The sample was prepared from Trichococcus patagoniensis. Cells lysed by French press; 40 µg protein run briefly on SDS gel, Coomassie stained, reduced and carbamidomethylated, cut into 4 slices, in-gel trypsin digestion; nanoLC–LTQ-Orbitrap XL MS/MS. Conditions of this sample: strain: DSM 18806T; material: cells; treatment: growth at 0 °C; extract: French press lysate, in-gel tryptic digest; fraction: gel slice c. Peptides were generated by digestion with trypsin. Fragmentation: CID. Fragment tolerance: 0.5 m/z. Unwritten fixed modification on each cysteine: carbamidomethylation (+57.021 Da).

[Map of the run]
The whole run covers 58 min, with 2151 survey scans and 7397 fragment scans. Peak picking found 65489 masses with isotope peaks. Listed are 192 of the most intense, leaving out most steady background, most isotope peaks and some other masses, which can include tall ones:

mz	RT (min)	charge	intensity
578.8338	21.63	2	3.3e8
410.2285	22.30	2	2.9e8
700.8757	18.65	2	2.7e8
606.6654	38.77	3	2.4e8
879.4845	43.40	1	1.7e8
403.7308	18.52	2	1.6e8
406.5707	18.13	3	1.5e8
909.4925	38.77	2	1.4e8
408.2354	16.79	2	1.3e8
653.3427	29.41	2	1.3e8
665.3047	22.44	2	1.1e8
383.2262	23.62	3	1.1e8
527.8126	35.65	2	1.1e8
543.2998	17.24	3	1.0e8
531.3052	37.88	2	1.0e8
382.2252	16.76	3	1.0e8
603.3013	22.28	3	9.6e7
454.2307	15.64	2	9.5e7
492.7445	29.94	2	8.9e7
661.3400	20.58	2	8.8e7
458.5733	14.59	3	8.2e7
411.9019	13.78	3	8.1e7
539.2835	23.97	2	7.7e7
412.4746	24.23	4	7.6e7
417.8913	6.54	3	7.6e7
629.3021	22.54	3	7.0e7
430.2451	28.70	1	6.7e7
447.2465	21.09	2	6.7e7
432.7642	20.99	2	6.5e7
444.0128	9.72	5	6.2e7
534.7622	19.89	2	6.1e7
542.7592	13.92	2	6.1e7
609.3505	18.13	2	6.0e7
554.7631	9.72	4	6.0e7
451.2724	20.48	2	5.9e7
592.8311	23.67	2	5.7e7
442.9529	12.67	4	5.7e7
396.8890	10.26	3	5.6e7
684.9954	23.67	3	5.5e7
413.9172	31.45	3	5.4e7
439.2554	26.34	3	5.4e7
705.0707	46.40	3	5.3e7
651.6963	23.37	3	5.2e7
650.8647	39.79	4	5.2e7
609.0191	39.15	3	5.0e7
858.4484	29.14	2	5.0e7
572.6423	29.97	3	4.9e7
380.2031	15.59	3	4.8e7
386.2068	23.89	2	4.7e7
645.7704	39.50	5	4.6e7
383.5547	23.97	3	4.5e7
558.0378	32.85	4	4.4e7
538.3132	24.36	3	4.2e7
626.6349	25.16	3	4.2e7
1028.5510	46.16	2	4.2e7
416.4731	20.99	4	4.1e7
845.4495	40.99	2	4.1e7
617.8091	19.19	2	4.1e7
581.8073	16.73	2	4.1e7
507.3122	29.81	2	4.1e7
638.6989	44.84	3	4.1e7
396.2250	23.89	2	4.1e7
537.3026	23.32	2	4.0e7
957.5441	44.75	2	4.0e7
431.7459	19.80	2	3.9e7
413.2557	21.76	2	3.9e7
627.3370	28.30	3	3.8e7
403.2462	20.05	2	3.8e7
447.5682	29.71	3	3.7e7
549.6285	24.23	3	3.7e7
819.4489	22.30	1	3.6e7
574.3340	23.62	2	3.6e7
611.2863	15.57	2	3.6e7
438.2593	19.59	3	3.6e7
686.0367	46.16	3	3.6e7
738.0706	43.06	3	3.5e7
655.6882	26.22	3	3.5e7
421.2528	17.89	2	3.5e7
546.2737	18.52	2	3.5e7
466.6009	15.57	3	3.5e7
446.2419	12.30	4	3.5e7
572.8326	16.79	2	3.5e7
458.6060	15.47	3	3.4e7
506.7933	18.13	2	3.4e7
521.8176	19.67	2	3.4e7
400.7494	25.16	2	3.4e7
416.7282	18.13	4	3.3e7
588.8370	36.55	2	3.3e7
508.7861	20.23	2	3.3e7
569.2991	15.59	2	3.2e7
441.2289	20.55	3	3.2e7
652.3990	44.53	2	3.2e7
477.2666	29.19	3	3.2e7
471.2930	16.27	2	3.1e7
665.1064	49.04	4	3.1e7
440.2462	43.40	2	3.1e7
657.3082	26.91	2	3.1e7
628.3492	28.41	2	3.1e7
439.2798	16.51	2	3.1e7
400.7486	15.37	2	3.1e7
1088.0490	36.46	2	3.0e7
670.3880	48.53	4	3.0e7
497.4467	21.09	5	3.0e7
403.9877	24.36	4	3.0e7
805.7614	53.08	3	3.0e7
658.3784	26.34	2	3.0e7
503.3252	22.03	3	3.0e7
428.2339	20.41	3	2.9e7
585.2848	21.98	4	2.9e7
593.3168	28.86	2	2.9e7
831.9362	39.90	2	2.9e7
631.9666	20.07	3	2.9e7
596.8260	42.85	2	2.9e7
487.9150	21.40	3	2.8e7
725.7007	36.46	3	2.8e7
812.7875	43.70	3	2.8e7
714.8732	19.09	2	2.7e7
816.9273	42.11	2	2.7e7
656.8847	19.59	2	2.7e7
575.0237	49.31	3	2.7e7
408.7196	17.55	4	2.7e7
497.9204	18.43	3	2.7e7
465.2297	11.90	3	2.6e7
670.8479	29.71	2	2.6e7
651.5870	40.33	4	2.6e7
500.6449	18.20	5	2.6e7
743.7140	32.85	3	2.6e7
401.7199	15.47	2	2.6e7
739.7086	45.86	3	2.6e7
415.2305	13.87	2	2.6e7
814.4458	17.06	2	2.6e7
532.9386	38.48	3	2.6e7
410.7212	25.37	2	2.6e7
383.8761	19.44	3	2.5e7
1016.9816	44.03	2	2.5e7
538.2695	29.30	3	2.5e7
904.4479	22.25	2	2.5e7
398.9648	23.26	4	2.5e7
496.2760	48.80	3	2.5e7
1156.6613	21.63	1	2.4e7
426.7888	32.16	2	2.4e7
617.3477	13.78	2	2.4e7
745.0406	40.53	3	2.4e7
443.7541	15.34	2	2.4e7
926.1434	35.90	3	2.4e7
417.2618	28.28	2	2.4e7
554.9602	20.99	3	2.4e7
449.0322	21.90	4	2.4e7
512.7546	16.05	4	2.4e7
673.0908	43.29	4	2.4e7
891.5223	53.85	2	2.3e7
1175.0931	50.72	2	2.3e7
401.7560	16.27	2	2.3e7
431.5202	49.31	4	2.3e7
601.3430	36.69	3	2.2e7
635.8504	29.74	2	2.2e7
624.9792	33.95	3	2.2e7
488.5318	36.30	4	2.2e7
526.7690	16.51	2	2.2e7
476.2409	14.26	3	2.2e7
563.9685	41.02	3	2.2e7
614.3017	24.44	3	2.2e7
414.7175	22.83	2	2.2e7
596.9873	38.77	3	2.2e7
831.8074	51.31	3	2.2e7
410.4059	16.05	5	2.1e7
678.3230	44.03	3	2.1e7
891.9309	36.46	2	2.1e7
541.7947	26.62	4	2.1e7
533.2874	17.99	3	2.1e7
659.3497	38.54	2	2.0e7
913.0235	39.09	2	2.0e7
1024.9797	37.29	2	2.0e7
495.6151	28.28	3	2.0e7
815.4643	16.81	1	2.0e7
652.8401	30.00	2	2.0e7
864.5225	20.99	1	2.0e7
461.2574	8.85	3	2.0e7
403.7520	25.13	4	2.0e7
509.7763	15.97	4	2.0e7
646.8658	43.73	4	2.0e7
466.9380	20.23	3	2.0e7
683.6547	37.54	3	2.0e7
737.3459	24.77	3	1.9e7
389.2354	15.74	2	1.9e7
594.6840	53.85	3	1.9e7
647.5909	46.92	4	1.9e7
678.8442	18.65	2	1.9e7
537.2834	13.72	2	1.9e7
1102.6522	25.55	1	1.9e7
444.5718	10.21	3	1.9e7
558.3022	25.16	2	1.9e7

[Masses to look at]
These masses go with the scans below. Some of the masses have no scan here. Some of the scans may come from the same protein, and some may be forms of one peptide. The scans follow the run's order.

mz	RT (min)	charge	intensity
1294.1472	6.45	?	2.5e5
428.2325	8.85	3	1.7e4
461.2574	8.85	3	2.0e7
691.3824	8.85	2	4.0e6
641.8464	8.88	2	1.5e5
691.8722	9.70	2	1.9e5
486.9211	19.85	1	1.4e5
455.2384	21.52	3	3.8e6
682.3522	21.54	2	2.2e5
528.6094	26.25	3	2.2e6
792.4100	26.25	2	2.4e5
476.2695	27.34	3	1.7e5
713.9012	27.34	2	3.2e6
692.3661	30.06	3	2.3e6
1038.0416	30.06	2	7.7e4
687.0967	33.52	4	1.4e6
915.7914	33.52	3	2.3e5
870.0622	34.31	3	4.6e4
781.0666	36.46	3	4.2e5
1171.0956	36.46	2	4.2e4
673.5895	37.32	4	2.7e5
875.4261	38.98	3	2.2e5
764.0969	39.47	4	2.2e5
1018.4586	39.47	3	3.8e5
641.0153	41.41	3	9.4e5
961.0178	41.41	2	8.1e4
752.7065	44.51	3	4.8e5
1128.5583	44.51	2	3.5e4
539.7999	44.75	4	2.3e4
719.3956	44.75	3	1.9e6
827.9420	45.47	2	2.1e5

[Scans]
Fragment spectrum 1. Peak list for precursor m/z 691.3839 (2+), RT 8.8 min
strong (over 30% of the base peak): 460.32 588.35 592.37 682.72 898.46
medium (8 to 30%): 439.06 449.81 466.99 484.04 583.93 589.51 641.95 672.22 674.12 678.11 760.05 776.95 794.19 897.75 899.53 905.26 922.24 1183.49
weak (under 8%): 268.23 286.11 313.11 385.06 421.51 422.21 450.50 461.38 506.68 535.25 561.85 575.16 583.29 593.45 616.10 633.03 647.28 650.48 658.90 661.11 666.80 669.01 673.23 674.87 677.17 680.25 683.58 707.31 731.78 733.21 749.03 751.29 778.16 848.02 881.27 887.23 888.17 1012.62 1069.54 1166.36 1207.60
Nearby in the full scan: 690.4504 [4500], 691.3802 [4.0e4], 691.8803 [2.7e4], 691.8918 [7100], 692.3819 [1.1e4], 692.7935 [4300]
Ion assignments: 313.11 = b3, 449.81 = y8^2, 460.32 = y4, 461.38 = y4 iso1, 466.99 = b5-NH3, 484.04 = b5, 506.68 = y9^2, 535.25 = y10^2, 588.35 = y5, 589.51 = y5 iso1, 592.37 = y11^2, 641.95 = y12^2, 677.17 = b7-H2O, 678.11 = b7-NH3, 682.72 = prec-H2O^2, 794.19 = b8, 898.46 = y8, 899.53 = y8 iso1, 905.26 = b9-NH3, 922.24 = b9, 1012.62 = y9, 1069.54 = y10, 1183.49 = y11, 1207.60 = b12
What it could be:
1) VVNGNPNVKPSTR, confident, 99%
From: Catabolite control protein A (C8U37_109115, A0A2T5IKK2)

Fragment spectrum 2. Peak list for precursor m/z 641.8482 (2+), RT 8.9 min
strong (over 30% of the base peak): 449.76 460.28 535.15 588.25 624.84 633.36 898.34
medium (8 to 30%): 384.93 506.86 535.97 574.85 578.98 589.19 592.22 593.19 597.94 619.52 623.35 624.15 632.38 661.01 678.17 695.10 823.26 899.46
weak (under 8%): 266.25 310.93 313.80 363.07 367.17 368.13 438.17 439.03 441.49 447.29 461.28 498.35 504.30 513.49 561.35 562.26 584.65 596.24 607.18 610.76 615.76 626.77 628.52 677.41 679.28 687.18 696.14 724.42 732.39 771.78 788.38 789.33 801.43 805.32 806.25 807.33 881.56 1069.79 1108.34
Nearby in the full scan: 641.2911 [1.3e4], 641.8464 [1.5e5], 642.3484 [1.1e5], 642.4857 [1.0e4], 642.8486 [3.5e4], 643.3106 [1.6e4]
Against scan 1, the neutral mass is about 99.07 Da lighter. The two peak together, so the shorter may have broken off the longer in the ion source. The peaks in common include scan 1's y4, y5, y8, y8^2, y9^2, y10^2 and y11^2. Shifted by that mass: scan 1's b5 to 384.93 (b4 here), b8 to 695.10 (b7 here), b9 to 823.26 (b8 here), b12 to 1108.34 (b11 here).
Ion assignments: 363.07 = y3, 367.17 = b4-H2O, 384.93 = b4, 449.76 = y8^2, 460.28 = y4, 461.28 = y4 iso1, 506.86 = y9^2, 535.15 = y10^2, 578.98 = b6-NH3, 588.25 = y5, 589.19 = y5 iso1, 592.22 = y11^2, 596.24 = b6, 678.17 = b7-NH3, 679.28 = b7-NH3 iso1, 687.18 = y6, 695.10 = b7, 696.14 = b7 iso1, 801.43 = y7, 805.32 = b8-H2O, 806.25 = b8-NH3, 823.26 = b8, 898.34 = y8, 899.46 = y8 iso1, 1108.34 = b11
What it could be:
1) VNGNPNVKPSTR, confident, 99%
From: Catabolite control protein A (C8U37_109115, A0A2T5IKK2)

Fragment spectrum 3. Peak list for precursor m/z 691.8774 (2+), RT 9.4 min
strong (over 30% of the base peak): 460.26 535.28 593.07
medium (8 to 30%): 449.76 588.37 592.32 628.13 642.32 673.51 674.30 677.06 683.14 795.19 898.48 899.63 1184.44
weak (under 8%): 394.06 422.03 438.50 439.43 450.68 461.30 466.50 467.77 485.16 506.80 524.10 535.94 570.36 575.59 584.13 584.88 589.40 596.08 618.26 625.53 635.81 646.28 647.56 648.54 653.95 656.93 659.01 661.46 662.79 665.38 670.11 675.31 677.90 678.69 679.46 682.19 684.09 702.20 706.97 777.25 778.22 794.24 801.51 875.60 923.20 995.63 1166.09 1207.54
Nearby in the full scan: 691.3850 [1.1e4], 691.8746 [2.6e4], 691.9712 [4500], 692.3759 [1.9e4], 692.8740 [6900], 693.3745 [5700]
Against scan 1, this peptide measures about 0.99 Da heavier. The peaks in common include that scan's y4, y5, y8, y8^2, y10^2 and y12^2.
Ion assignments: 449.76 = y8^2, 460.26 = y4, 461.30 = y4 iso1, 485.16 = b5, 535.28 = y10^2, 588.37 = y5, 589.40 = y5 iso1, 593.07 = y11^2, 642.32 = y12^2, 683.14 = prec-H2O^2, 777.25 = b8-H2O, 795.19 = b8, 801.51 = y7, 898.48 = y8, 899.63 = y8 iso1, 1184.44 = y11
What it could be:
1) VVN(deam)GNPNVKPSTR, fairly confident, 95%
From: Catabolite control protein A (C8U37_109115, A0A2T5IKK2)

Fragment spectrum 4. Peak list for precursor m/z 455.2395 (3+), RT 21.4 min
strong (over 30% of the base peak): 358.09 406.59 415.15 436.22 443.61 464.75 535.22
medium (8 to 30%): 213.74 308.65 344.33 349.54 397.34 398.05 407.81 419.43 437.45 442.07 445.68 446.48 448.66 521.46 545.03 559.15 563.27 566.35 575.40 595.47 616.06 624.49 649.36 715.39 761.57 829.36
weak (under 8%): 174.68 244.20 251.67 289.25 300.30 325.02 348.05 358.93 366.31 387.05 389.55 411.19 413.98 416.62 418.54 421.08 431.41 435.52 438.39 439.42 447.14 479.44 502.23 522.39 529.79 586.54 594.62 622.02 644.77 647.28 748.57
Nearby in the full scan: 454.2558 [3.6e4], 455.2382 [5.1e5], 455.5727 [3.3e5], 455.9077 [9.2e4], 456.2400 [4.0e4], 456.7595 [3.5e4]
Ion assignments: 251.67 = b5^2, 289.25 = y2, 308.65 = b6^2, 358.09 = b7^2, 397.34 = b11^3, 415.15 = b8^2, 436.22 = y3, 464.75 = b9^2, 502.23 = b5, 535.22 = y4, 595.47 = b11^2, 649.36 = y5, 715.39 = b7, 829.36 = b8
What it could be:
1) GGHHLNVNVFNR, confident, 99%
From: Formate acetyltransferase (C8U37_10827, A0A2T5IKY9)

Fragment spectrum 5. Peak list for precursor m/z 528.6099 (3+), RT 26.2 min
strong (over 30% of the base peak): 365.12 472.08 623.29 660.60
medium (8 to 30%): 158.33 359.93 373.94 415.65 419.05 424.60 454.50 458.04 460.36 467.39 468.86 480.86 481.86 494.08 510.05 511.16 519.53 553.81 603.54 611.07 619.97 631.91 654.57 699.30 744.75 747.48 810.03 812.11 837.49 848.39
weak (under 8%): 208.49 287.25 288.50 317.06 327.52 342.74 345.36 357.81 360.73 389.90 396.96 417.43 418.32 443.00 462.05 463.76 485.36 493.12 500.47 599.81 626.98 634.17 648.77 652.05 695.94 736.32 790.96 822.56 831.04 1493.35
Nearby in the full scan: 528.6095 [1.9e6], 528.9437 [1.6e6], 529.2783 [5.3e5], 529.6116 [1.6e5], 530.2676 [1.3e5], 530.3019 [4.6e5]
Ion assignments: 345.36 = y3, 359.93 = y6-H2O^2, 365.12 = b6-H2O^2, 415.65 = b7-H2O^2, 419.05 = y7^2, 424.60 = b7^2, 460.36 = y4, 553.81 = b9-H2O^2, 623.29 = y5, 634.17 = b5, 654.57 = y11^2, 736.32 = y6, 747.48 = b6, 837.49 = y7, 848.39 = b7
What it could be:
1) M(ox)EKQTITIYDVAR, confident, 99%
From: Catabolite control protein A (C8U37_109115, A0A2T5IKK2)

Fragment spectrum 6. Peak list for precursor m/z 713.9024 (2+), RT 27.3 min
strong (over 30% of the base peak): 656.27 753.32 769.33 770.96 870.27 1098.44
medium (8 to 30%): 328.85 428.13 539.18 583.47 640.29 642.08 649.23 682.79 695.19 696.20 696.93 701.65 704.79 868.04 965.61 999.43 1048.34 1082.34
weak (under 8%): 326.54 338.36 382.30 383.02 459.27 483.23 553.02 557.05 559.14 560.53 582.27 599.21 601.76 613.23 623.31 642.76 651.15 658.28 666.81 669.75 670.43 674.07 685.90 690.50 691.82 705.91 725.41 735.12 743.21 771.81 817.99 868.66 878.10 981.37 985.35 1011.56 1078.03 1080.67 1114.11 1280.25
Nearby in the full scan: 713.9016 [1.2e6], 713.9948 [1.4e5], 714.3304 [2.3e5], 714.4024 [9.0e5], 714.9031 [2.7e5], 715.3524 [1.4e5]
Ion assignments: 328.85 = b4 or y8^2, 428.13 = b5, 539.18 = b6-H2O, 557.05 = b6, 559.14 = y7, 640.29 = b7-H2O, 656.27 = y8, 658.28 = b7, 704.79 = prec-H2O^2, 753.32 = b8-H2O, 769.33 = y9, 870.27 = y10, 981.37 = y11-H2O, 999.43 = y11, 1098.44 = y12
What it could be:
1) GTGIVETLPGAAGGVK, fairly confident, 90%
From: Purine operon repressor PurR (C8U37_10353, A0A2T5IPD0)

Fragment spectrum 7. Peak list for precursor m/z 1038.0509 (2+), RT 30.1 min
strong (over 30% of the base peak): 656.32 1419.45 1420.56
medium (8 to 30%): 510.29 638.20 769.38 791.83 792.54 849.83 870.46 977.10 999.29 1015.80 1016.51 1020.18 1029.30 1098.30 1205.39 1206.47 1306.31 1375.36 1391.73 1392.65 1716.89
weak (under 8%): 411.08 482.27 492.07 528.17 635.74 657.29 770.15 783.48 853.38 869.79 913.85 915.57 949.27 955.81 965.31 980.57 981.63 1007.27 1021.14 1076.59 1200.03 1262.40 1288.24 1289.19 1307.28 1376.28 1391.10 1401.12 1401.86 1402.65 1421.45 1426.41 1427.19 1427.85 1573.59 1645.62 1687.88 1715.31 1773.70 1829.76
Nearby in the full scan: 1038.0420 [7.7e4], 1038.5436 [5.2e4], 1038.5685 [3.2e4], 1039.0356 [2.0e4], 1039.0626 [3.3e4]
Compared with scan 6, the neutral mass is about 648.30 Da heavier. Shared peaks include scan 6's y8, y9, y10, y11 and y12. Shifted by that mass: scan 6's b6 to 1205.39 (b11 here), b7 to 1306.31 (b12 here).
Ion assignments: 638.20 = y8-H2O, 656.32 = y8, 657.29 = y8 iso1, 769.38 = y9, 791.83 = y17^2, 853.38 = y10-NH3, 870.46 = y10, 913.85 = y19^2, 949.27 = a9, 977.10 = b9, 999.29 = y11, 1098.30 = y12, 1205.39 = b11, 1206.47 = b11 iso1, 1306.31 = b12, 1307.28 = b12 iso1, 1419.45 = b13, 1420.56 = b13 iso1, 1426.41 = y16, 1573.59 = b15, 1829.76 = b19
What it could be:
1) TFEDRGTGIVETLPGAAGGVK, confident, 99%
From: Purine operon repressor PurR (C8U37_10353, A0A2T5IPD0)

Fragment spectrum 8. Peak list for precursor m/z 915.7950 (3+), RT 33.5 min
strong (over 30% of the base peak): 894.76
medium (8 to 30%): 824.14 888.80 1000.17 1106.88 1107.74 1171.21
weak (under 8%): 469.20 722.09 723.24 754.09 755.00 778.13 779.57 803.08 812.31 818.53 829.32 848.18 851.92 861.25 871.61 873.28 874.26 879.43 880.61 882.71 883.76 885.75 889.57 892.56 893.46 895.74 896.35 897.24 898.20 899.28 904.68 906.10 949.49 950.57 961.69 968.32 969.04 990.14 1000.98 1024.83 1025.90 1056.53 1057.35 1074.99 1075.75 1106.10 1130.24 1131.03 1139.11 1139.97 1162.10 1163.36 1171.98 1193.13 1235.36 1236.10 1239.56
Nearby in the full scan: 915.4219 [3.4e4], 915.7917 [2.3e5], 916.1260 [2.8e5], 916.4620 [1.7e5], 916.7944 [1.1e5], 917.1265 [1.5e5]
Ion assignments: 754.09 = y14^2, 824.14 = y22^3, 949.49 = y17^2, 1000.17 = y18^2, 1056.53 = y19^2, 1106.88 = y20^2 or b19^2, 1171.21 = y21^2, 1235.36 = y22^2
What it could be:
1) M(ox)EKQTITIYDVAREANVSM(ox)ATVSR, fairly confident, 90%
From: Catabolite control protein A (C8U37_109115, A0A2T5IKK2)

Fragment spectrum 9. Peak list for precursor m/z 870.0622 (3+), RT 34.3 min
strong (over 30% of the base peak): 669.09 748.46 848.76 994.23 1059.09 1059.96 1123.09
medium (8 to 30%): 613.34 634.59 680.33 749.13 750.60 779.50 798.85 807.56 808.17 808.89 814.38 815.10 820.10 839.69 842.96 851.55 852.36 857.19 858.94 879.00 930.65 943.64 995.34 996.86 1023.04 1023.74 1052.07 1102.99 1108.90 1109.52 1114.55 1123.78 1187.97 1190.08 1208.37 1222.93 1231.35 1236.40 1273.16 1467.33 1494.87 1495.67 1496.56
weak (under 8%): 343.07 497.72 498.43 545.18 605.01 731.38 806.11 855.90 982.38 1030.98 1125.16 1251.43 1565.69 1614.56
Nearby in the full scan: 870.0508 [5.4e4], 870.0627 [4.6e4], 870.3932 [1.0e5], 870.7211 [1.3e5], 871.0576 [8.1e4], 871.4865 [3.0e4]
Ion assignments: 497.72 = y8^2, 545.18 = b5-H2O, 605.01 = y10^2, 669.09 = y11^2 or y5, 749.13 = y19^3, 750.60 = y12^2 or b13^2, 798.85 = b14-H2O^2, 808.17 = b14^2, 814.38 = y14^2, 879.00 = y15^2, 943.64 = y16^2, 994.23 = y8, 995.34 = y8 iso1, 1023.74 = y17^2, 1059.09 = y18^2, 1109.52 = y9 or b10, 1123.09 = y19^2, 1187.97 = y20^2, 1208.37 = y10 or b21-H2O^2, 1231.35 = y21^2, 1614.56 = b14
What it could be:
1) M(ox)SEQACEEAGYKVDPEVSM(ox)IFR, fairly confident, 90%
From: Formate acetyltransferase (C8U37_10827, A0A2T5IKY9)

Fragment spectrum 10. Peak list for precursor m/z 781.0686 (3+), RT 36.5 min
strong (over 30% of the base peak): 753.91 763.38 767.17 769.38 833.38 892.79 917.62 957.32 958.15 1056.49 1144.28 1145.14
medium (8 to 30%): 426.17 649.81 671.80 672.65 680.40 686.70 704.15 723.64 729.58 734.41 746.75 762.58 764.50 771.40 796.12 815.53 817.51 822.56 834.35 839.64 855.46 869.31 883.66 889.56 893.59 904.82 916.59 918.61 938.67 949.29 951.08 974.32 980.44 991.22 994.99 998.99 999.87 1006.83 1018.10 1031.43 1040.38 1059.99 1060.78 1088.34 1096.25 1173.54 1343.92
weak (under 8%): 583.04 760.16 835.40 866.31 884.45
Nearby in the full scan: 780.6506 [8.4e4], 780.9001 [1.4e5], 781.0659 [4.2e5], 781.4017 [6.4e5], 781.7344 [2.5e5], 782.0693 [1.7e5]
Compared with scan 8, this peptide measures about 404.18 Da lighter. The peaks in common include that scan's y14^2, y18^2 and y19^2.
Ion assignments: 426.17 = b4-H2O, 680.40 = y6, 729.58 = b13-H2O^2, 753.91 = y14^2, 767.17 = y7, 822.56 = b15-H2O^2, 866.31 = y8, 892.79 = y16^2, 904.82 = b16^2, 980.44 = y9, 991.22 = b18^2 or y18-H2O^2, 999.87 = y18^2, 1040.38 = b19^2, 1056.49 = y19^2
What it could be:
1) QTITIYDVAREANVSM(ox)ATVSR, confident, 99%
From: Catabolite control protein A (C8U37_109115, A0A2T5IKK2)

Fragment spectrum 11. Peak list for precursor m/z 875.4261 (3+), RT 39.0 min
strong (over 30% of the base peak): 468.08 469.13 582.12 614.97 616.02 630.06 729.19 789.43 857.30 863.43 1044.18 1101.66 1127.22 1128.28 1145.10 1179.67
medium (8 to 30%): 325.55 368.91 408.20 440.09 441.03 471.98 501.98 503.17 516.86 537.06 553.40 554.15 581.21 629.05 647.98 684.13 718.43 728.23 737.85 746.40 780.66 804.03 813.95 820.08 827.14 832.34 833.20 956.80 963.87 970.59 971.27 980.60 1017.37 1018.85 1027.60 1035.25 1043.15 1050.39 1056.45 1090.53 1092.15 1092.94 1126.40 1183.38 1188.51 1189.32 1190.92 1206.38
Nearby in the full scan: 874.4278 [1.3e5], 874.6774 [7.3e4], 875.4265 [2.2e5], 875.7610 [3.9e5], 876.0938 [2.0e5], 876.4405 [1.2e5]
Ion assignments: 718.43 = b13^2, 832.34 = b16^2, 857.30 = y16^2, 970.59 = b18^2, 1035.25 = y19^2 or b19-H2O^2, 1044.18 = b19^2, 1101.66 = b20^2, 1145.10 = b21^2, 1179.67 = b22-H2O^2, 1188.51 = b22^2, 1206.38 = y22^2
What it could be:
1) VNNIDLKDHSISVGLGNYFDSSTE, confident, 99%
From: Purine operon repressor PurR (C8U37_10353, A0A2T5IPD0)

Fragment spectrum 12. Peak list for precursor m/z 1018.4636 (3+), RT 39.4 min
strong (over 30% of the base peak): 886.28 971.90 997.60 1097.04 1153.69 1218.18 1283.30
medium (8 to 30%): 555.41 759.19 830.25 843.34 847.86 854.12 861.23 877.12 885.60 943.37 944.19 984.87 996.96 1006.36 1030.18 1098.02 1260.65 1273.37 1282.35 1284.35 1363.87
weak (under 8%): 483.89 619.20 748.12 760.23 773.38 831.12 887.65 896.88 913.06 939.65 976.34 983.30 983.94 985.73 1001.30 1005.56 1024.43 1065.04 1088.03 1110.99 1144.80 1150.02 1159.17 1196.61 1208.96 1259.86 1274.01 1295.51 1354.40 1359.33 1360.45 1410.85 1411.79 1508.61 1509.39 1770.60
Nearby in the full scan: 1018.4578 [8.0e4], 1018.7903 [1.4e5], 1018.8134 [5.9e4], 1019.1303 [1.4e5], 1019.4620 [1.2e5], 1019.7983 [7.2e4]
Ion assignments: 555.41 = y5, 619.20 = b5, 748.12 = b6, 759.19 = y7, 760.23 = y7 iso1, 773.38 = y14^2, 830.25 = y8, 831.12 = y8 iso1, 843.34 = b7-H2O, 847.86 = b14^2, 861.23 = b7, 877.12 = y16-H2O^2 or y16-NH3^2, 886.28 = y16^2, 943.37 = y9, 944.19 = y9 iso1, 971.90 = y18^2, 984.87 = y26^3, 1006.36 = b8-H2O or y19-H2O^2, 1024.43 = b8, 1030.18 = y10, 1088.03 = y20-H2O^2, 1097.04 = y20^2, 1153.69 = y21^2, 1208.96 = y22-H2O^2, 1218.18 = y22^2, 1260.65 = y12, 1273.37 = y23-H2O^2 or y23-NH3^2, 1282.35 = y23^2, 1283.30 = b11, 1284.35 = b11 iso1, 1359.33 = y13, 1360.45 = y13 iso1, 1363.87 = y24^2, 1411.79 = b25^2, 1508.61 = b13, 1770.60 = y16
What it could be:
1) TPEYQELYSGDPQWVTESIAGM(ox)AHDGR, confident, 99%
From: Formate acetyltransferase (C8U37_10827, A0A2T5IKY9)

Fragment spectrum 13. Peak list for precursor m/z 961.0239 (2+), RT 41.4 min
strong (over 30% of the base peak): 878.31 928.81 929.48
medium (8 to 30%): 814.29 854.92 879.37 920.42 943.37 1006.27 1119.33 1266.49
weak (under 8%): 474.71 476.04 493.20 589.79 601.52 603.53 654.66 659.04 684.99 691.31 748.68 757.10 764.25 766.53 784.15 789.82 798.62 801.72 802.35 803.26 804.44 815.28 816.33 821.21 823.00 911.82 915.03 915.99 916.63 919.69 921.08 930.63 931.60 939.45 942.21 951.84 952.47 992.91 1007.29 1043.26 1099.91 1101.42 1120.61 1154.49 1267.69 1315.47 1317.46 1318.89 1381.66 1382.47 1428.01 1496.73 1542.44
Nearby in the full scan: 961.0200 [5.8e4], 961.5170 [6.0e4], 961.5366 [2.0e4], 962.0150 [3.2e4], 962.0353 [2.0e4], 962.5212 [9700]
Ion assignments: 476.04 = y4-NH3, 493.20 = y4, 691.31 = y13^2, 748.68 = y14^2, 764.25 = y7, 784.15 = b7-H2O, 802.35 = b7, 821.21 = y8, 854.92 = y16^2, 878.31 = y9, 879.37 = y9 iso1, 951.84 = prec-H2O^2, 1006.27 = y10, 1007.29 = y10 iso1, 1043.26 = b9, 1101.42 = y11-H2O, 1119.33 = y11, 1266.49 = y12, 1315.47 = b13, 1381.66 = y13, 1496.73 = y14
What it could be:
1) VLIVDDFLKGGGTINGM(ox)R, confident, 99%
From: Purine operon repressor PurR (C8U37_10353, A0A2T5IPD0)

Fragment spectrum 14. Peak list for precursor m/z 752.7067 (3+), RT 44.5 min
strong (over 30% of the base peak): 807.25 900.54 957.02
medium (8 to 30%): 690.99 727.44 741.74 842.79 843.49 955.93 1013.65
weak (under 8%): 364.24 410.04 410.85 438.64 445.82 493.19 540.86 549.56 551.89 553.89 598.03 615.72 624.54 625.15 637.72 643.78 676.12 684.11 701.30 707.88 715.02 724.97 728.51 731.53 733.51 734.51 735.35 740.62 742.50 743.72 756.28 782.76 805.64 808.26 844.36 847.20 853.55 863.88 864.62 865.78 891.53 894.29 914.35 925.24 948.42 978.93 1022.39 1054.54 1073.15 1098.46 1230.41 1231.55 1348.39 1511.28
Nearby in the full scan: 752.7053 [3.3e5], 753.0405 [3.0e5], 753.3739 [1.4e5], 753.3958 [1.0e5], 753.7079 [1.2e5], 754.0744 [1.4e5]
Ion assignments: 727.44 = y6, 728.51 = y6 iso1, 741.74 = y12^2, 807.25 = y13^2, 842.79 = y14^2, 900.54 = y15^2, 957.02 = y16^2, 1013.65 = y17^2
What it could be:
1) ETLLDAMDHPENYPQLTIR, confident, 99%
From: Formate acetyltransferase (C8U37_10827, A0A2T5IKY9)

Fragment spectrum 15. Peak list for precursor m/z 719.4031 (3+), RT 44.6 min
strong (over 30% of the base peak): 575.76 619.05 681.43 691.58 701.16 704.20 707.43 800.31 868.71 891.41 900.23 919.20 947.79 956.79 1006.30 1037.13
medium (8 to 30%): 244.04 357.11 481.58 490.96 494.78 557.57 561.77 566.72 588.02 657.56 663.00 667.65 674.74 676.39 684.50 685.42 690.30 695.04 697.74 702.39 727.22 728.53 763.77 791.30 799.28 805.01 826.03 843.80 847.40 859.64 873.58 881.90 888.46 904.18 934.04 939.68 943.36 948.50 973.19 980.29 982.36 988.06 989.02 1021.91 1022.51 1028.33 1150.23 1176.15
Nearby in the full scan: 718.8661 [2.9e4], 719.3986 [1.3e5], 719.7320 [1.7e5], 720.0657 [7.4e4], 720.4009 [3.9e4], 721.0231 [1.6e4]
Ion assignments: 244.04 = y2, 357.11 = y3, 566.72 = b10-H2O^2, 575.76 = b10^2, 619.05 = b11^2, 676.39 = b12^2, 681.43 = y18^3, 704.20 = y6, 791.30 = b14-H2O^2, 800.31 = b14^2, 843.80 = b15^2, 900.23 = b16^2, 919.20 = y8, 947.79 = b17-H2O^2, 956.79 = b17^2, 973.19 = y17^2, 980.29 = b8, 1006.30 = y9, 1021.91 = y18^2, 1037.13 = b9, 1150.23 = b10
What it could be:
1) IPYKYSLDGISNTFSIIPK, fairly confident, 90%
From: Formate acetyltransferase (C8U37_10827, A0A2T5IKY9)

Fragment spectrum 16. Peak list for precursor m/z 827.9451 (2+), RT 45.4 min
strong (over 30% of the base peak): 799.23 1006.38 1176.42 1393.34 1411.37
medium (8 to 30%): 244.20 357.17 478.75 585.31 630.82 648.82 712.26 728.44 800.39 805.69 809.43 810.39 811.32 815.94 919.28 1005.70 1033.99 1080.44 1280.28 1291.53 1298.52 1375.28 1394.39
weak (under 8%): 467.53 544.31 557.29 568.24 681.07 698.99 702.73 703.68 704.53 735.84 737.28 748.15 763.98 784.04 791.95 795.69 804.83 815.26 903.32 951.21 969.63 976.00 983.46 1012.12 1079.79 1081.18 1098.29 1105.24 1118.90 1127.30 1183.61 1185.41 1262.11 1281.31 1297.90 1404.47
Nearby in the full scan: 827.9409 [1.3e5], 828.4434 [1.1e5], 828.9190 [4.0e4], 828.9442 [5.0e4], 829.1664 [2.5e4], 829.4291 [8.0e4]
Compared with scan 15, the neutral mass is about 501.31 Da lighter. Recurring here: that scan's y2, y3, y8 and y9. Shifted by that mass: that scan's b8 to 478.75 (b4 here).
Ion assignments: 244.20 = y2, 357.17 = y3, 478.75 = b4, 557.29 = y5, 702.73 = y13^2, 919.28 = y8, 951.21 = b9, 1006.38 = y9, 1080.44 = b10-H2O, 1081.18 = b10-NH3, 1098.29 = b10, 1176.42 = y11, 1185.41 = b11, 1280.28 = b12-H2O, 1291.53 = y12, 1298.52 = b12, 1393.34 = b13-H2O, 1394.39 = b13-H2O iso1, 1404.47 = y13, 1411.37 = b13
What it could be:
1) YSLDGISNTFSIIPK, confident, 99%
From: Formate acetyltransferase (C8U37_10827, A0A2T5IKY9)

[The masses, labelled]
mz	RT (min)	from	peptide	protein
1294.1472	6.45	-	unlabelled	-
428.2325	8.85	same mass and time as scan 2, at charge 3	VNGNPNVKPSTR	Catabolite control protein A (A0A2T5IKK2)
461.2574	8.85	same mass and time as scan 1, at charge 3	VVNGNPNVKPSTR	Catabolite control protein A (A0A2T5IKK2)
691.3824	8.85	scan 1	VVNGNPNVKPSTR	Catabolite control protein A (A0A2T5IKK2)
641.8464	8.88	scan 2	VNGNPNVKPSTR	Catabolite control protein A (A0A2T5IKK2)
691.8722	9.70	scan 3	VVN(deam)GNPNVKPSTR	Catabolite control protein A (A0A2T5IKK2)
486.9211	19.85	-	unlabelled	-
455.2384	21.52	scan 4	GGHHLNVNVFNR	Formate acetyltransferase (A0A2T5IKY9)
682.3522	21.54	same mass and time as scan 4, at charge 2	GGHHLNVNVFNR	Formate acetyltransferase (A0A2T5IKY9)
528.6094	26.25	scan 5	M(ox)EKQTITIYDVAR	Catabolite control protein A (A0A2T5IKK2)
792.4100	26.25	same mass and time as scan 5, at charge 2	M(ox)EKQTITIYDVAR	Catabolite control protein A (A0A2T5IKK2)
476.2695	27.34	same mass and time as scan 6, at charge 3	GTGIVETLPGAAGGVK	Purine operon repressor PurR (A0A2T5IPD0)
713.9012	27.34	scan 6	GTGIVETLPGAAGGVK	Purine operon repressor PurR (A0A2T5IPD0)
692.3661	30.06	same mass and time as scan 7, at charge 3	TFEDRGTGIVETLPGAAGGVK	Purine operon repressor PurR (A0A2T5IPD0)
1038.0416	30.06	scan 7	TFEDRGTGIVETLPGAAGGVK	Purine operon repressor PurR (A0A2T5IPD0)
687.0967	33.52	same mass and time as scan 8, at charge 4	M(ox)EKQTITIYDVAREANVSM(ox)ATVSR	Catabolite control protein A (A0A2T5IKK2)
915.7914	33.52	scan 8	M(ox)EKQTITIYDVAREANVSM(ox)ATVSR	Catabolite control protein A (A0A2T5IKK2)
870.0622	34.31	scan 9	M(ox)SEQACEEAGYKVDPEVSM(ox)IFR	Formate acetyltransferase (A0A2T5IKY9)
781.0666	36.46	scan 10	QTITIYDVAREANVSM(ox)ATVSR	Catabolite control protein A (A0A2T5IKK2)
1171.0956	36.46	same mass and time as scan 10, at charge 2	QTITIYDVAREANVSM(ox)ATVSR	Catabolite control protein A (A0A2T5IKK2)
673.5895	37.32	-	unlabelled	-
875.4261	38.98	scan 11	VNNIDLKDHSISVGLGNYFDSSTE	Purine operon repressor PurR (A0A2T5IPD0)
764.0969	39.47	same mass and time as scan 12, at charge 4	TPEYQELYSGDPQWVTESIAGM(ox)AHDGR	Formate acetyltransferase (A0A2T5IKY9)
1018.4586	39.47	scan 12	TPEYQELYSGDPQWVTESIAGM(ox)AHDGR	Formate acetyltransferase (A0A2T5IKY9)
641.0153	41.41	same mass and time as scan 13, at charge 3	VLIVDDFLKGGGTINGM(ox)R	Purine operon repressor PurR (A0A2T5IPD0)
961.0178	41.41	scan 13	VLIVDDFLKGGGTINGM(ox)R	Purine operon repressor PurR (A0A2T5IPD0)
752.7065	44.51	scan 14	ETLLDAMDHPENYPQLTIR	Formate acetyltransferase (A0A2T5IKY9)
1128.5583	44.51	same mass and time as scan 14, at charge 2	ETLLDAMDHPENYPQLTIR	Formate acetyltransferase (A0A2T5IKY9)
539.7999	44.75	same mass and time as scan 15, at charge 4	IPYKYSLDGISNTFSIIPK	Formate acetyltransferase (A0A2T5IKY9)
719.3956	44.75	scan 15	IPYKYSLDGISNTFSIIPK	Formate acetyltransferase (A0A2T5IKY9)
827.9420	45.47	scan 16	YSLDGISNTFSIIPK	Formate acetyltransferase (A0A2T5IKY9)

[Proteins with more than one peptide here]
- Scans 1, 2, 3, 5, 8 and 10: 5 peptides of Catabolite control protein A (C8U37_109115, A0A2T5IKK2). These scans cover residues 1-37 of its 336 residues.
- Scans 4, 9, 12, 14, 15 and 16: 6 peptides of Formate acetyltransferase (C8U37_10827, A0A2T5IKY9). These scans cover residues 110-131, 309-335, 642-660 and 684-714 of its 742 residues.
- Scans 6, 7, 11 and 13: 4 peptides of Purine operon repressor PurR (C8U37_10353, A0A2T5IPD0). These scans cover residues 50-70, 199-216 and 252-275 of its 275 residues.